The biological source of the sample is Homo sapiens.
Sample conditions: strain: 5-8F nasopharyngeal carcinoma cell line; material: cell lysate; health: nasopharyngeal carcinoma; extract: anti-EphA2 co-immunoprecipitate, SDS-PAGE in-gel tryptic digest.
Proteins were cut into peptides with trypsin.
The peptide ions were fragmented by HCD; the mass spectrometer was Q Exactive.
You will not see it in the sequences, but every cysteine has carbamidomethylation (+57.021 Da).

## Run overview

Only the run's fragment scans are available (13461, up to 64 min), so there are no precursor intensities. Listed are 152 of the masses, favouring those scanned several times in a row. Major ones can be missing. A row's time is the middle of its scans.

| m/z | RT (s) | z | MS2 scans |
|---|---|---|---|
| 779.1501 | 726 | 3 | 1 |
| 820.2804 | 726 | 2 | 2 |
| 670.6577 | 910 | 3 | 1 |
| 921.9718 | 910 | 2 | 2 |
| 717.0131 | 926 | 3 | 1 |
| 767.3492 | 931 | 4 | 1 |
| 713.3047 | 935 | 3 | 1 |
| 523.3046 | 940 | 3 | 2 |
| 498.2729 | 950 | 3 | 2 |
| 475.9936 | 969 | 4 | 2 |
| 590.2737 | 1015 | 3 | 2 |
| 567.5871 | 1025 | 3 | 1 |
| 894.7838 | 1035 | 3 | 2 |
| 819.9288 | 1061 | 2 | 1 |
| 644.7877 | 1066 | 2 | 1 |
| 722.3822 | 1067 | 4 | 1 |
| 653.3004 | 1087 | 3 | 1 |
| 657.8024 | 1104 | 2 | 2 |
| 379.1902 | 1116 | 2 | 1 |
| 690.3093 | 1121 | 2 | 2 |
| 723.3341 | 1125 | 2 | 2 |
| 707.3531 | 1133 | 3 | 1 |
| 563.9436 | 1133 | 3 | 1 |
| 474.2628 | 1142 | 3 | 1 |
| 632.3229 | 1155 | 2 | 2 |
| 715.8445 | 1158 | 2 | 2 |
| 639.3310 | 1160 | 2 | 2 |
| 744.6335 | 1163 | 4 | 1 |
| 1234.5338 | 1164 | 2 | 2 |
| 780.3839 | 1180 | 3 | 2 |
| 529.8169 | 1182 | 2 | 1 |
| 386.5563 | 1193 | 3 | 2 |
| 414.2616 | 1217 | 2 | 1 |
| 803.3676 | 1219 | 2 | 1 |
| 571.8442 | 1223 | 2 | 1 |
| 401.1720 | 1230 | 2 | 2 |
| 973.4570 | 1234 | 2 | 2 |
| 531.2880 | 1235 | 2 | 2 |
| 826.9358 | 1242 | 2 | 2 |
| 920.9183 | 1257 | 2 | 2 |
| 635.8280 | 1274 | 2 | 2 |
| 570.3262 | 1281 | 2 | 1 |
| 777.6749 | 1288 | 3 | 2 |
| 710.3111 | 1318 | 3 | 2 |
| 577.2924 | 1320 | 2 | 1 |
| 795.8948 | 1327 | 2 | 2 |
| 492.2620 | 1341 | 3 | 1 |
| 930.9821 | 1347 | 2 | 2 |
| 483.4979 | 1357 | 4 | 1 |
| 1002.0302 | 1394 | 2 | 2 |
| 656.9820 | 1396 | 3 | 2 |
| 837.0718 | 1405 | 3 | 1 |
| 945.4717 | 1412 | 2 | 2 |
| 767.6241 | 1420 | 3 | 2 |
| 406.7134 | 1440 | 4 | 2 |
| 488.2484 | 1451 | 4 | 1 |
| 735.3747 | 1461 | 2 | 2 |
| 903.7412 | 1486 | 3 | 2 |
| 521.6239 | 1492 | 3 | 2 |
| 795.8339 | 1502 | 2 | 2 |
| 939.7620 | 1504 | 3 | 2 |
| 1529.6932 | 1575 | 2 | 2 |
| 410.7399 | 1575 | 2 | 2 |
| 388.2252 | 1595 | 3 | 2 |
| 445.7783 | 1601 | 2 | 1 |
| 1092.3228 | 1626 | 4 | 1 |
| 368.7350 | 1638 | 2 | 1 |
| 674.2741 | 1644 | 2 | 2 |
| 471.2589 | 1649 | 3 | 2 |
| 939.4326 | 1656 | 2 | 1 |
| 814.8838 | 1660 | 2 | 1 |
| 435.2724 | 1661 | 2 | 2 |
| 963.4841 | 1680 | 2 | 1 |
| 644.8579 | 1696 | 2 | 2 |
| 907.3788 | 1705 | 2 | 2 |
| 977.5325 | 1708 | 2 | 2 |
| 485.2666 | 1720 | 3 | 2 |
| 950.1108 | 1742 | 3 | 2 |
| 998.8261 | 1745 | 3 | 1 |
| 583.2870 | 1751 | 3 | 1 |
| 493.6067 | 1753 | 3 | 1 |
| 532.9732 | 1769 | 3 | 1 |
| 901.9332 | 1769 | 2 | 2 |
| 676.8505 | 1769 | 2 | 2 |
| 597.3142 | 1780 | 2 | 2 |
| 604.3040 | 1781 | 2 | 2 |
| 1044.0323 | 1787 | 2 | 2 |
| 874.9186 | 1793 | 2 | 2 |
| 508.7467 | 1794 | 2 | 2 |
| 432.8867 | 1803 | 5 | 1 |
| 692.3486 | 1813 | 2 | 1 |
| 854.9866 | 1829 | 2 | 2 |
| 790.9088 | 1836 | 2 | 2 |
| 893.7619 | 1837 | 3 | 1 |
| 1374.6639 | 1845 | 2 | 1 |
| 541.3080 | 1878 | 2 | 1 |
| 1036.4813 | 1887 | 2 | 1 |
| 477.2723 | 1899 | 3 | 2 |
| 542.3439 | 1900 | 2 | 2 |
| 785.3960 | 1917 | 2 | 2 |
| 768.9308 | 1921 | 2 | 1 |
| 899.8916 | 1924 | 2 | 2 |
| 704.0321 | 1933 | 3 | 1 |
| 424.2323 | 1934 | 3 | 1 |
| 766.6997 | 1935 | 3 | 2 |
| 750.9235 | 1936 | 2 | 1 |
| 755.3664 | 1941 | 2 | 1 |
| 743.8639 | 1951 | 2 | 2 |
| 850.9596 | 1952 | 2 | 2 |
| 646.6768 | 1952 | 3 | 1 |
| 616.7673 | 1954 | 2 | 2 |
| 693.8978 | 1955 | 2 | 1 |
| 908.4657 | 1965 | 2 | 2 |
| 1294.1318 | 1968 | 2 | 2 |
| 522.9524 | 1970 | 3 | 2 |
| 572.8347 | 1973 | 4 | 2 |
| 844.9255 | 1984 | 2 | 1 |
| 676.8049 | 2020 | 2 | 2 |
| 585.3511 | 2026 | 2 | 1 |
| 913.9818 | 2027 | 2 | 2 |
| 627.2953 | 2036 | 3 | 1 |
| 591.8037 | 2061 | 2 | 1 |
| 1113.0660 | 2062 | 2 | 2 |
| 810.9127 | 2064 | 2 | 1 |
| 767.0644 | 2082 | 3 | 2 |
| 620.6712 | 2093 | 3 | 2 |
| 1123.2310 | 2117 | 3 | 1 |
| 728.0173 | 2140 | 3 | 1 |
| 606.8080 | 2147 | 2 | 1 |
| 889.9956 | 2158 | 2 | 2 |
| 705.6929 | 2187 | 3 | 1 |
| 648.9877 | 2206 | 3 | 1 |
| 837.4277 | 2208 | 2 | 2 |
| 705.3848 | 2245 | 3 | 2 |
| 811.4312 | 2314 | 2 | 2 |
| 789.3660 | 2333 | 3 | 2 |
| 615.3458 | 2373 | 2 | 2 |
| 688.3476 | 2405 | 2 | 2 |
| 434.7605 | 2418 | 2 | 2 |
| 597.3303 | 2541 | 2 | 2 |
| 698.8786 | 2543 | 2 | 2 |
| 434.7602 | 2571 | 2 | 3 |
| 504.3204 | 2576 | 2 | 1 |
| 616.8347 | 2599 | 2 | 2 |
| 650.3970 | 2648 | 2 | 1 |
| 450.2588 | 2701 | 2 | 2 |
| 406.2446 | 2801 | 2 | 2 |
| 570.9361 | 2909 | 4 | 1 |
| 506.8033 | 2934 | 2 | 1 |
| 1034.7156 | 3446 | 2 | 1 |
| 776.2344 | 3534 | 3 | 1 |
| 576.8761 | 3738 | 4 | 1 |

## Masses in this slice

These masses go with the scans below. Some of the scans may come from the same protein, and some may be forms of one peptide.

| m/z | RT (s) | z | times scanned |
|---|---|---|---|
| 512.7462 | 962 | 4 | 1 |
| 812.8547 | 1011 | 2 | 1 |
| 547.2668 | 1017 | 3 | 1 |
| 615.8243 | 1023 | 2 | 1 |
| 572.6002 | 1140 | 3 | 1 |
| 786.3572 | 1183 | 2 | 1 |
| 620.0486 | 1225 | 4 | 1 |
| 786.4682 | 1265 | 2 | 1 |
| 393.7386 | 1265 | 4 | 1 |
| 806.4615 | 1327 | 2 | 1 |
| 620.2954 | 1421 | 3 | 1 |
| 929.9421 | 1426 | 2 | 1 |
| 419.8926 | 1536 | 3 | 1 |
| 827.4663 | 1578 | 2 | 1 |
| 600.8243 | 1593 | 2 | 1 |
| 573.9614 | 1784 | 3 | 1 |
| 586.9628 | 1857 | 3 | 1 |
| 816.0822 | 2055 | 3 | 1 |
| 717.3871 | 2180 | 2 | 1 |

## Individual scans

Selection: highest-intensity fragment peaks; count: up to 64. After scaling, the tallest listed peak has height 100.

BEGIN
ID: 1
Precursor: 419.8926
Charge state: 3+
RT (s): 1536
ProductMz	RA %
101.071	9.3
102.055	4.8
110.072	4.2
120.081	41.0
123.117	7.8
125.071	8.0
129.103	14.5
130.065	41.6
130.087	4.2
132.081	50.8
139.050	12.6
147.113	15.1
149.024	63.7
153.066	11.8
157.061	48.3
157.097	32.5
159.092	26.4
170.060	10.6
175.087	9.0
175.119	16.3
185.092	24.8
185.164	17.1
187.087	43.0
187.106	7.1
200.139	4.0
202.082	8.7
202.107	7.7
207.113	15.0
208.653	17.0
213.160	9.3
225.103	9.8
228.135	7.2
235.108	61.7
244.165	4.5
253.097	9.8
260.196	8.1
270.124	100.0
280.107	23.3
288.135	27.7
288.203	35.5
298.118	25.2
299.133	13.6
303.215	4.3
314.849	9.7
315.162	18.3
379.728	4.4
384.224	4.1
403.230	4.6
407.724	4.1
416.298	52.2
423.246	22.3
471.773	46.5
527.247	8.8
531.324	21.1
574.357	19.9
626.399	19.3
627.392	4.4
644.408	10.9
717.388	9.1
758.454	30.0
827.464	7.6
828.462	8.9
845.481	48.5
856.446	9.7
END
Candidate: EWPSNLDLRK (prob. 0.99)
Fragment ions:
ion	m/z
y1 +K	147.11
y2 +R	303.22
y3 +L	416.30
y3++	208.65
y4 +D	531.32
y5 +L	644.41
y6 +N	758.45
y6++	379.73
y7 +S	845.48
y7++	423.25
y8++ +P	471.77
y8+++	314.85
y1-H2O	129.10
y1-NH3	130.09
y3-NH3++	200.14
y5-H2O	626.40
y5-NH3	627.39
y7-H2O	827.46
y7-NH3	828.46
b2-H2O	298.12
a1	102.06
a2	288.14
internal PSN	299.13
internal PSNLD	527.25
immonium W	159.09

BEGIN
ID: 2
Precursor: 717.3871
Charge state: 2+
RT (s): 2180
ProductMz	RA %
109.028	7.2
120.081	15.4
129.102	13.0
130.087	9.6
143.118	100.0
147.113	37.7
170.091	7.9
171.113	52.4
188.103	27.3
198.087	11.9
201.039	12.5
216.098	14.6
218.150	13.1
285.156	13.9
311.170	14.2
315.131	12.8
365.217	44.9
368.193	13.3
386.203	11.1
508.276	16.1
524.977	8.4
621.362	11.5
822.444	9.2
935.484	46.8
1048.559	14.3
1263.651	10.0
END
Candidate: AVNTLNEALE(+14.02)FAK (prob. 0.90)
Fragment ions:
ion	m/z
y1 +K	147.11
y2 +A	218.15
y3 +F	365.22
y4 +E(+14.02)	508.28
y5 +L	621.36
y8 +NEA	935.48
y9 +L	1048.56
y11 +NT	1263.65
b2 +AV	171.11
b3 +N	285.16
b4 +T	386.20
y1-H2O	129.10
y1-NH3	130.09
b4-H2O	368.19
a2	143.12
internal NT-CO	188.10
internal NT-H2O	198.09
internal NT	216.10
internal NEA	315.13
immonium F	120.08

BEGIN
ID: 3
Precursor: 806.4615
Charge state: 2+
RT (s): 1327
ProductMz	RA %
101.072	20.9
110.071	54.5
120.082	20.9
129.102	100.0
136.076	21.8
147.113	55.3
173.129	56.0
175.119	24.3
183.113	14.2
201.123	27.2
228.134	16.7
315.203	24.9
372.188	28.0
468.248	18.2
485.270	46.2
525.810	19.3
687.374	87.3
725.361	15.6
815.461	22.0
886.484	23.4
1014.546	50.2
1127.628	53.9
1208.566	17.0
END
Candidate: SLGNILQAKPTSSPAK (prob. 0.99)
Fragment ions:
ion	m/z
y1 +K	147.11
y3 +PA	315.20
y7	687.37
y8 +K	815.46
y9 +A	886.48
y10 +Q	1014.55
y11 +L	1127.63
b2 +SL	201.12
b4 +GN	372.19
b5 +I	485.27
y1-H2O	129.10
b2-H2O	183.11
b5-NH3	468.25
a2	173.13
internal NI	228.13
immonium Q	101.07

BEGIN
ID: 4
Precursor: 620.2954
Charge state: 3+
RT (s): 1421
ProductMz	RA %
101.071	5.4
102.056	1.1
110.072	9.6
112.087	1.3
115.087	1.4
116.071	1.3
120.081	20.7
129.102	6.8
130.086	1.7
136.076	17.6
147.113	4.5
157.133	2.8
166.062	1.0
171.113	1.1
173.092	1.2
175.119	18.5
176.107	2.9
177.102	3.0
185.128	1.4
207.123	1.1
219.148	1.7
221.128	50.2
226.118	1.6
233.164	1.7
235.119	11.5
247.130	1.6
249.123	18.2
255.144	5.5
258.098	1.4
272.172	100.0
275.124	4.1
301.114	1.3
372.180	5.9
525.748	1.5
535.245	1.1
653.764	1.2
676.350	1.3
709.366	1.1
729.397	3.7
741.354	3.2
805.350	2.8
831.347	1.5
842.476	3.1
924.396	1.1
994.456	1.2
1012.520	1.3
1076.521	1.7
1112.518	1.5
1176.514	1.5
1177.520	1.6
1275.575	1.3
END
Candidate: TFYPHHPQM(+15.99)LGFDPR (prob. 0.90)
Fragment ions:
ion	m/z
y1 +R	175.12
y2 +P	272.17
y9	1076.52
b2 +TF	249.12
y2-NH3	255.14
y9-CH4SO	1012.52
a2	221.13
internal LG	171.11
internal PH-CO	207.12
internal PQ	226.12
internal PH	235.12
internal HH-CO	247.13
internal HH	275.12
internal PHH	372.18
immonium Q	101.07
immonium H	110.07
immonium R-NH3	112.09
immonium F	120.08
immonium Y	136.08

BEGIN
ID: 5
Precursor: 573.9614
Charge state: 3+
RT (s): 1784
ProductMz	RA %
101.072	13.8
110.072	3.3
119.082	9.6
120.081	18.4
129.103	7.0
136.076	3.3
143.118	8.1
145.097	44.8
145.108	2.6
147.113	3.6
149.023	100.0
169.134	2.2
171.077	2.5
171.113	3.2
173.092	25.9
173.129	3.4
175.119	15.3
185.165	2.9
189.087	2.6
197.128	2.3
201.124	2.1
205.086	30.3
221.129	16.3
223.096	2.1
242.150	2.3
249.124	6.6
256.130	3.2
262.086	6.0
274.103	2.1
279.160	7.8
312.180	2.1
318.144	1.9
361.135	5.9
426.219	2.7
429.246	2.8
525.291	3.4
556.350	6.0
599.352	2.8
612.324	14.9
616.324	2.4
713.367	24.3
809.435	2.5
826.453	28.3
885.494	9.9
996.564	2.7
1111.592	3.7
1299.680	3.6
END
Candidate: TATFSTDGILTSVNHR (prob. 0.99)
Fragment ions:
ion	m/z
y1 +R	175.12
y2 +H	312.18
y3 +N	426.22
y4 +V	525.29
y5 +S	612.32
y6 +T	713.37
y7 +L	826.45
y9 +GI	996.56
y10 +D	1111.59
y12 +ST	1299.68
b2 +TA	173.09
y7-NH3	809.44
b3-H2O	256.13
a2	145.10
internal GI-CO	143.12
internal ST-H2O	171.08
internal GI	171.11
internal ST	189.09
internal TF-CO	221.13
internal TF	249.12
internal TDG	274.10
internal STDG	361.14
immonium H	110.07
immonium F	120.08

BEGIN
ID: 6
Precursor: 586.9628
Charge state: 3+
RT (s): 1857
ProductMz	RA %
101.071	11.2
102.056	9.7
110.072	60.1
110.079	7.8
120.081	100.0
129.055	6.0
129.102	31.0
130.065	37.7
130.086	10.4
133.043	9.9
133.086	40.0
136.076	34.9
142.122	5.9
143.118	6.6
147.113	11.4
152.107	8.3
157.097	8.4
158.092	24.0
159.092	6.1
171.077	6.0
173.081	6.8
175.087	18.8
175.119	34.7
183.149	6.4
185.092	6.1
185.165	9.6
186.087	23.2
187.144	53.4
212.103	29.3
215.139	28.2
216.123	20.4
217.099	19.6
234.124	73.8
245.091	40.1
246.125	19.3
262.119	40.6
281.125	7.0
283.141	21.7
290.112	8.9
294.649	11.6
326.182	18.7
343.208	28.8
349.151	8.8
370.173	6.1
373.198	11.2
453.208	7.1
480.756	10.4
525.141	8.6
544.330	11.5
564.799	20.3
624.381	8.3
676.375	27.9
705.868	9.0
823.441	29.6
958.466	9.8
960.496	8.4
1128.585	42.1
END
Candidate: NFSPNAPAHFSFVPAR (prob. 0.99)
Fragment ions:
ion	m/z
y1 +R	175.12
y3 +PA	343.21
y6 +SFV	676.38
y7 +F	823.44
y8 +H	960.50
y8++	480.76
y10 +PA	1128.59
y10++	564.80
y13++ +PNA	705.87
b2 +NF	262.12
b3 +S	349.15
y1-NH3	158.09
y3-NH3	326.18
b2-NH3	245.09
a2	234.12
internal SP-CO	157.10
internal SP	185.09
internal NA	186.09
internal PN	212.10
internal PNA	283.14
internal SPNA	370.17
immonium H	110.07
immonium F	120.08

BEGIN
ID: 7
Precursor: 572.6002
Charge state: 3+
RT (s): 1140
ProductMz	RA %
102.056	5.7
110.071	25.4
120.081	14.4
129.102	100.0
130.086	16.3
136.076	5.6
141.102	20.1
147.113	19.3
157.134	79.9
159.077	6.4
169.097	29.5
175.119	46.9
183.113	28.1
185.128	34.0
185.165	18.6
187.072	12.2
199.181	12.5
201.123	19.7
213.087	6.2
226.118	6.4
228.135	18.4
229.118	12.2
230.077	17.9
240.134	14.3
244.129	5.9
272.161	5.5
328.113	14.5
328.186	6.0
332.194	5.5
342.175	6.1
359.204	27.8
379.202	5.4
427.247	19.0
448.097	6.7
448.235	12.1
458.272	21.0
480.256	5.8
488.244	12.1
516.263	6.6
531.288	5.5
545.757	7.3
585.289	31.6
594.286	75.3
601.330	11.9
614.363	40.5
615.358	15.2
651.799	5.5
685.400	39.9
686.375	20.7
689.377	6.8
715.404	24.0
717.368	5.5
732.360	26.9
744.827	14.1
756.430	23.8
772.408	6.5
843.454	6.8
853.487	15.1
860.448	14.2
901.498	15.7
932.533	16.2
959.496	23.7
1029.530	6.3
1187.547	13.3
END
Candidate: LNDADPDDKFHCLR (prob. 0.99)
Fragment ions:
ion	m/z
y1 +R	175.12
y3 +CL	448.24
y4 +H	585.29
y5 +F	732.36
y6 +K	860.45
y7++ +D	488.24
y8++ +D	545.76
y9 +P	1187.55
y9++	594.29
y10++ +D	651.80
y12++ +DA	744.83
b2 +LN	228.14
internal DPD	328.11
immonium H	110.07
immonium F	120.08

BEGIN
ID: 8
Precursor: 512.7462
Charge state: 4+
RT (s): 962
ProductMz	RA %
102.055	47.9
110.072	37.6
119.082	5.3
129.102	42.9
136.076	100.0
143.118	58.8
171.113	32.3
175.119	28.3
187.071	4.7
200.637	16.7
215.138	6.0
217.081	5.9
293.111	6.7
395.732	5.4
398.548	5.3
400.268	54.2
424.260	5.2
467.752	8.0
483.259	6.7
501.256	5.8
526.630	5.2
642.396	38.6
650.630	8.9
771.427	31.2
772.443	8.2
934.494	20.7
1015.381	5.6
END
Candidate: VASETHSEGSEYEELPKR (prob. 0.90)
Fragment ions:
ion	m/z
y1 +R	175.12
y3 +PK	400.27
y3++	200.64
y5 +EL	642.40
y6 +E	771.43
y7 +Y	934.49
y7++	467.75
b2 +VA	171.11
a2	143.12
internal EG	187.07
internal SE	217.08
internal EY	293.11
immonium E	102.06
immonium H	110.07
immonium Y	136.08

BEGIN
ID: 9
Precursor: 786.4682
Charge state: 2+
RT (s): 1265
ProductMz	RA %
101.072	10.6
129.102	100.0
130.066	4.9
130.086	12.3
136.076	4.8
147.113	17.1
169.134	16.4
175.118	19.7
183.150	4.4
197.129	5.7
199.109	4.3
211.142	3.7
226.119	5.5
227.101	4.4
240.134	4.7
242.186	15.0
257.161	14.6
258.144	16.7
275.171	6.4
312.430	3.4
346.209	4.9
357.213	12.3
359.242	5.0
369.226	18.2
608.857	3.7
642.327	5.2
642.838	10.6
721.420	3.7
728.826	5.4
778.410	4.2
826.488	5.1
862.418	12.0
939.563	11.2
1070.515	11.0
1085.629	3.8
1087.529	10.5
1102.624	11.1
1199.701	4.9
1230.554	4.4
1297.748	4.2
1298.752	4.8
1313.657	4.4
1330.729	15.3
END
Candidate: LKDLYIRPNIAQK (prob. 0.99)
Fragment ions:
ion	m/z
y1 +K	147.11
y2 +Q	275.17
y3 +A	346.21
y7	826.49
y8 +I	939.56
y9 +Y	1102.62
y11 +DL	1330.73
b2 +LK	242.19
b3 +D	357.21
b11	1297.75
y1-H2O	129.10
y1-NH3	130.09
y2-H2O	257.16
y2-NH3	258.14
y12-NH3++	721.42
immonium Q	101.07
immonium Y	136.08
b11 13C	1298.75

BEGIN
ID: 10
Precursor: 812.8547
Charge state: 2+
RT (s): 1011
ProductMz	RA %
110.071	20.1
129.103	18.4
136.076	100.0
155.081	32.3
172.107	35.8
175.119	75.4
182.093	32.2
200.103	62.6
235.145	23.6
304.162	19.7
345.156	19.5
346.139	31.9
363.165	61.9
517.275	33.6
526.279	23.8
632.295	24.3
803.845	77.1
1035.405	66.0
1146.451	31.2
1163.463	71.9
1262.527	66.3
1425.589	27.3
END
Candidate: QAYVQCNEDNVER (prob. 0.99)
Fragment ions:
ion	m/z
y1 +R	175.12
y2 +E	304.16
y4 +NV	517.28
y5 +D	632.30
y8 +CNE	1035.41
y9 +Q	1163.46
y10 +V	1262.53
y11 +Y	1425.59
b2 +QA	200.10
b3 +Y	363.17
y9-NH3	1146.45
b2-H2O	182.09
b3-H2O	345.16
b3-NH3	346.14
a2	172.11
precursor-H2O++	803.85
immonium Y	136.08

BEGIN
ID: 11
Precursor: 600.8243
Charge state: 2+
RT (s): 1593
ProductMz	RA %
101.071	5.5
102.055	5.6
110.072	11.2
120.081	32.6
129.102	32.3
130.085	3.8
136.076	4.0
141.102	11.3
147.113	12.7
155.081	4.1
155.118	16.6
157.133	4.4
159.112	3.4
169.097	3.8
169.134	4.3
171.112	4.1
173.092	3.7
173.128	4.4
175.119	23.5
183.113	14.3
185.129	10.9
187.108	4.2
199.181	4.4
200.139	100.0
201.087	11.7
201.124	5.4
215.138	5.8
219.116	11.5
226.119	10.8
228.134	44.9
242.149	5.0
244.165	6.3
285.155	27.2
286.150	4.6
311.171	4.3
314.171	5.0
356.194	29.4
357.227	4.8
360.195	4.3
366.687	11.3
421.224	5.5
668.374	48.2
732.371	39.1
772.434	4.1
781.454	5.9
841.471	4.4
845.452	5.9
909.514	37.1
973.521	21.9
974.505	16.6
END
Candidate: NIGALPVDM(+15.99)VR (prob. 0.99)
Fragment ions:
ion	m/z
y1 +R	175.12
y3 +M(+15.99)V	421.22
y6 +PVD	732.37
y6++	366.69
y7 +L	845.45
y9 +GA	973.52
b2 +NI	228.13
b3 +G	285.16
b4 +A	356.19
y3-CH4SO	357.23
y6-CH4SO	668.37
y7-CH4SO	781.45
y9-CH4SO	909.51
a2	200.14
internal AL-CO	157.13
internal IG	171.11
internal AL	185.13
internal IGA	242.15

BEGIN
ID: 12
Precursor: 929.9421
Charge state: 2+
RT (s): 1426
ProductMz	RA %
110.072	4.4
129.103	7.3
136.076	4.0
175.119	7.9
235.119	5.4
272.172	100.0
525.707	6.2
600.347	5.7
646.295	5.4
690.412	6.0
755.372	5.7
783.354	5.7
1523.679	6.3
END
Candidate: TFYPHHPQM(+15.99)LGFDPR (prob. 0.90)
Fragment ions:
ion	m/z
y1 +R	175.12
y2 +P	272.17
b5	646.30
b6 +H	783.35
internal PH	235.12
immonium H	110.07
immonium Y	136.08

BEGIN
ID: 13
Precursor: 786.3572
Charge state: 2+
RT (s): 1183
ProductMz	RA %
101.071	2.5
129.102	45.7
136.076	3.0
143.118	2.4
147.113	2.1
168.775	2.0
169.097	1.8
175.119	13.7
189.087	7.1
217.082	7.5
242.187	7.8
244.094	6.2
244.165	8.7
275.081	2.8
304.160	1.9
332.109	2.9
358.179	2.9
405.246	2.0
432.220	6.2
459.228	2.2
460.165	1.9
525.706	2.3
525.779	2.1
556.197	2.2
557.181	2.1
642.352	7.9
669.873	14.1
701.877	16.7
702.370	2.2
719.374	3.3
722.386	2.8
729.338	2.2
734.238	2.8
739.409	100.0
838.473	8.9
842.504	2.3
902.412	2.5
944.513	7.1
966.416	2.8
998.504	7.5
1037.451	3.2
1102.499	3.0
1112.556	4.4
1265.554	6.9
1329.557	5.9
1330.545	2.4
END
Candidate: SEDQNCVPPLQER (prob. 0.90)
Fragment ions:
ion	m/z
y1 +R	175.12
y2 +E	304.16
y3 +Q	432.22
y5 +PL	642.35
y6 +P	739.41
y7 +V	838.47
y8 +C	998.50
y9 +N	1112.56
b2 +SE	217.08
b3 +D	332.11
b4 +Q	460.17
b6 +NC	734.24
y6-NH3	722.39
b5-H2O	556.20
b5-NH3	557.18
a2	189.09
internal DQ	244.09
internal NC	275.08
immonium Q	101.07

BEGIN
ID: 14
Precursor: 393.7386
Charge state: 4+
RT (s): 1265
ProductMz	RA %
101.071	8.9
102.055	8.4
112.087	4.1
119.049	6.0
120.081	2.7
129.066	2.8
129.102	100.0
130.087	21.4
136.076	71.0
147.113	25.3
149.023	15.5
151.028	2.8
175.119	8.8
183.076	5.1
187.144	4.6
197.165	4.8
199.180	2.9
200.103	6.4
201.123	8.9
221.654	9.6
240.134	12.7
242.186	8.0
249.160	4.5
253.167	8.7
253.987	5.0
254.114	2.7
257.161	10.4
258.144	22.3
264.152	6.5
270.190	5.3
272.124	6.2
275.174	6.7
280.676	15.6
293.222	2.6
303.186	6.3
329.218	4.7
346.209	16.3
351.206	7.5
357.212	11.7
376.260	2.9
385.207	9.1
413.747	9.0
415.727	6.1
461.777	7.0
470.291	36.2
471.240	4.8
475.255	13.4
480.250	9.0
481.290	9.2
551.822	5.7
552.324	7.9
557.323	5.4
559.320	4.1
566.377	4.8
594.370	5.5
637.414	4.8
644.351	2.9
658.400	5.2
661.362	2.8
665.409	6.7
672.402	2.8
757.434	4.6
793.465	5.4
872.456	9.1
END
The same neutral mass as scan 9, at another charge and at about the same time. Shared peaks include scan 9's b2, b3, y1, y2 and y3.
Candidate: LKDLYIRPNIAQK (prob. 0.99)
Fragment ions:
ion	m/z
y1 +K	147.11
y2 +Q	275.17
y3 +A	346.21
y7++	413.75
y9++ +YI	551.82
b2 +LK	242.19
b3 +D	357.21
b4 +L	470.29
b9++	557.32
y1-H2O	129.10
y1-NH3	130.09
y2-H2O	257.16
y2-NH3	258.14
y8-NH3++	461.78
a3	329.22
internal IRPN	481.29
immonium Q	101.07
immonium R-NH3	112.09
immonium Y	136.08

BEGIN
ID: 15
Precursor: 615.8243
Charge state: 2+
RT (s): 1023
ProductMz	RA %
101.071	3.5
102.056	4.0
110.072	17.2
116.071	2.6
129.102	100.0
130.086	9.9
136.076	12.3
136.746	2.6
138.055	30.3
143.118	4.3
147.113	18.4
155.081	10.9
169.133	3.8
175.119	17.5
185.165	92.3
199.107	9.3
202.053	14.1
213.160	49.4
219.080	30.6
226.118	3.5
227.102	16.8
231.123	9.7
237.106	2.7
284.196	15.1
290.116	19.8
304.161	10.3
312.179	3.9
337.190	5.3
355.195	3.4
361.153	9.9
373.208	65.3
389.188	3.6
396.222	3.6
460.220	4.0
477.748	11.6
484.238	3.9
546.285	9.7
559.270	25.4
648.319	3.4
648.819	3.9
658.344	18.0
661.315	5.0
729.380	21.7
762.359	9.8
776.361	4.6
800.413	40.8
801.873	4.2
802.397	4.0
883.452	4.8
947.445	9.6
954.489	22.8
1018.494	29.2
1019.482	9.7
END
Candidate: LVAM(+15.99)AAVGEPEK (prob. 0.99)
Fragment ions:
ion	m/z
y1 +K	147.11
y3 +PE	373.21
y5 +GE	559.27
y6 +V	658.34
y7 +A	729.38
y8 +A	800.41
y9 +M(+15.99)	947.45
y10 +A	1018.49
b2 +LV	213.16
b3 +A	284.20
y1-H2O	129.10
y1-NH3	130.09
y3-H2O	355.20
y4-H2O	484.24
y9-CH4SO	883.45
y10-CH4SO	954.49
a2	185.17
internal EP-CO	199.11
internal AM(+15.99)	219.08
internal EP	227.10
internal AM(+15.99)A	290.12
internal AM(+15.99)AA	361.15
internal VAM(+15.99)A	389.19
immonium E	102.06

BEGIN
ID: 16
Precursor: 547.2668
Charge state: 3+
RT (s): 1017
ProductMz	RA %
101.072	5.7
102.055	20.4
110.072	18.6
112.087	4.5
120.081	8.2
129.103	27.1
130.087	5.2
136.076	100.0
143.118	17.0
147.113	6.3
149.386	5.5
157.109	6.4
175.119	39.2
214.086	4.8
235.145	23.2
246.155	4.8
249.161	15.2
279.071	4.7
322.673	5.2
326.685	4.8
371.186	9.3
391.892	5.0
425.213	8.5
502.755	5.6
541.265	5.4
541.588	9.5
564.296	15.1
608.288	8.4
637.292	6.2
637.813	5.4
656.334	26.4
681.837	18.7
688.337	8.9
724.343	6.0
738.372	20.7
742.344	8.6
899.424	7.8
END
Candidate: RPTDRDYVPDSYR (prob. 0.90)
Fragment ions:
ion	m/z
y1 +R	175.12
y3 +SY	425.21
y5 +PD	637.29
y7 +YV	899.42
y12++	742.34
b6++	371.19
b10++	608.29
y1-H2O	157.11
b6-NH3	724.34
precursor-H2O+++	541.27
precursor-NH3+++	541.59
immonium R-NH3	112.09
immonium Y	136.08

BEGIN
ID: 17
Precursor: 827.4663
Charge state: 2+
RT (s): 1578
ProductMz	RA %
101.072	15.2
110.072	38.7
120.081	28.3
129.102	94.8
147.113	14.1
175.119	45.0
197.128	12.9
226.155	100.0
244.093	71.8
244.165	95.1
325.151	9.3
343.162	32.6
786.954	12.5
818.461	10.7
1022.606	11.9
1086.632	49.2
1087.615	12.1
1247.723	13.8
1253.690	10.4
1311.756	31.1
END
Candidate: QDVPKPVLTSVM(+15.99)VPK (prob. 0.90)
Fragment ions:
ion	m/z
y1 +K	147.11
y2 +P	244.17
y10	1086.63
y12 +PK	1311.76
b2 +QD	244.09
b3 +V	343.16
y1-H2O	129.10
y2-H2O	226.16
b3-H2O	325.15
a1	101.07
precursor-H2O++	818.46
internal VP	197.13

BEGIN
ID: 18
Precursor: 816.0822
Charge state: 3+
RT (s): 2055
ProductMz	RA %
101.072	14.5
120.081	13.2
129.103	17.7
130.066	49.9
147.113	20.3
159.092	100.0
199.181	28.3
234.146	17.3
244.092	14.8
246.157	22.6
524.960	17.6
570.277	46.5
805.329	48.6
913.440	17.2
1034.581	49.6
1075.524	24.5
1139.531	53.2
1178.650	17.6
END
Candidate: KVTPIDSPPVWSPEGYM(+15.99)ALQSK (prob. 0.60)
Fragment ions:
ion	m/z
y1 +K	147.11
y2 +S	234.15
y8	913.44
y10 +PE	1139.53
y10++	570.28
b10	1034.58
y1-H2O	129.10
immonium Q	101.07
immonium W	159.09

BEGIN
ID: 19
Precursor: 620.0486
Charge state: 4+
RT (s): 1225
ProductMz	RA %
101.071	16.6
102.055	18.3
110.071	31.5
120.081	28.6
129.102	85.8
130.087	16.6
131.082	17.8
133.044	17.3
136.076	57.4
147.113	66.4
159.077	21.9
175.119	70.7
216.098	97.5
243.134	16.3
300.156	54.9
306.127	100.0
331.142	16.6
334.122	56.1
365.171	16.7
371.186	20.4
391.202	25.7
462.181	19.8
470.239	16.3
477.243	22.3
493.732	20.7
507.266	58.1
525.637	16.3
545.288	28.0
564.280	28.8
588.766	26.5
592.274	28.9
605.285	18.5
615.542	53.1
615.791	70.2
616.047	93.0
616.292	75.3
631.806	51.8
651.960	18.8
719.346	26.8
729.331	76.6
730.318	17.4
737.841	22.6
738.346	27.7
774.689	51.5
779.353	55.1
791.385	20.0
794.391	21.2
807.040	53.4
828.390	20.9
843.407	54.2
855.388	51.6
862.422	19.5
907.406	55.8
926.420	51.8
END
Candidate: RPTDRDYVPDSYRHPDAFGGR (prob. 0.90)
Fragment ions:
ion	m/z
y1 +R	175.12
y5	507.27
y7 +PD	719.35
y11++	631.81
y13++ +PD	737.84
y16++ +DYV	926.42
b4	470.24
b6++ +RD	371.19
y13-NH3++	729.33
b8-NH3++	493.73
precursor-H2O++++	615.54
precursor-NH3++++	615.79
immonium H	110.07
immonium F	120.08
immonium Y	136.08
precursor-NH3++++ 13C	616.05
precursor-NH3++++ 13C2	616.29
y13++ 13C	738.35

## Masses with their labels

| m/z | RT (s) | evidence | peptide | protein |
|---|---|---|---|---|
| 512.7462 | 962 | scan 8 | VASETHSEGSEYEELPKR | PRRC2B |
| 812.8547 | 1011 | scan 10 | QAYVQCNEDNVER | DYNC2I1 |
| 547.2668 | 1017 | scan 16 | RPTDRDYVPDSYR | PRRC2B |
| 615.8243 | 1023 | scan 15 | LVAM(+15.99)AAVGEPEK | DYNC2I1 |
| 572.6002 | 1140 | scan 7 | LNDADPDDKFHCLR | PRP4K |
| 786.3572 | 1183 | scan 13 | SEDQNCVPPLQER | PRRC2B |
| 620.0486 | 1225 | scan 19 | RPTDRDYVPDSYRHPDAFGGR | PRRC2B |
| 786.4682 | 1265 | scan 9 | LKDLYIRPNIAQK | SUPT16H |
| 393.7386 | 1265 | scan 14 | LKDLYIRPNIAQK | SUPT16H |
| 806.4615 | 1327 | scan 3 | SLGNILQAKPTSSPAK | TCOF1 |
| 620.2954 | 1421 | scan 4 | TFYPHHPQM(+15.99)LGFDPR | PRRC2B |
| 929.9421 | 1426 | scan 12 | TFYPHHPQM(+15.99)LGFDPR | PRRC2B |
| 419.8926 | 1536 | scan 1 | EWPSNLDLRK | CPS1 |
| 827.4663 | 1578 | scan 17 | QDVPKPVLTSVM(+15.99)VPK | DIDO1 |
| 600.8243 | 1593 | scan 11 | NIGALPVDM(+15.99)VR | MAST2 |
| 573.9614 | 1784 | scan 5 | TATFSTDGILTSVNHR | DYNC2I1 |
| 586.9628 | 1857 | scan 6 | NFSPNAPAHFSFVPAR | MAST2 |
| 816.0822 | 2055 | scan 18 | KVTPIDSPPVWSPEGYM(+15.99)ALQSK (uncertain) | PRRC2B, if the peptide is right |
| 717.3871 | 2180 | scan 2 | AVNTLNEALE(+14.02)FAK | CPS1 |

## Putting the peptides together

- Scans 1 and 2: 2 peptides of Carbamoyl-phosphate synthase [ammonia], mitochondrial (CPS1, P31327). These scans cover residues 832-841 and 1108-1120 of its 1500 residues.
- Scans 4, 8, 12, 13, 16 and 19: 5 peptides of Protein PRRC2B (PRRC2B, Q5JSZ5). These scans cover residues 659-673, 721-733, 1130-1147 and 1249-1269 of its 2229 residues. Scan 18 may belong here too.
- Scans 5, 10 and 15: 3 peptides of Cytoplasmic dynein 2 intermediate chain 1 (DYNC2I1, Q8WVS4). These scans cover residues 530-542, 747-762 and 1002-1013 of its 1066 residues.
- Scans 6 and 11: 2 peptides of Microtubule-associated serine/threonine-protein kinase 2 (MAST2, Q6P0Q8). These scans cover residues 207-222 and 603-613 of its 1798 residues.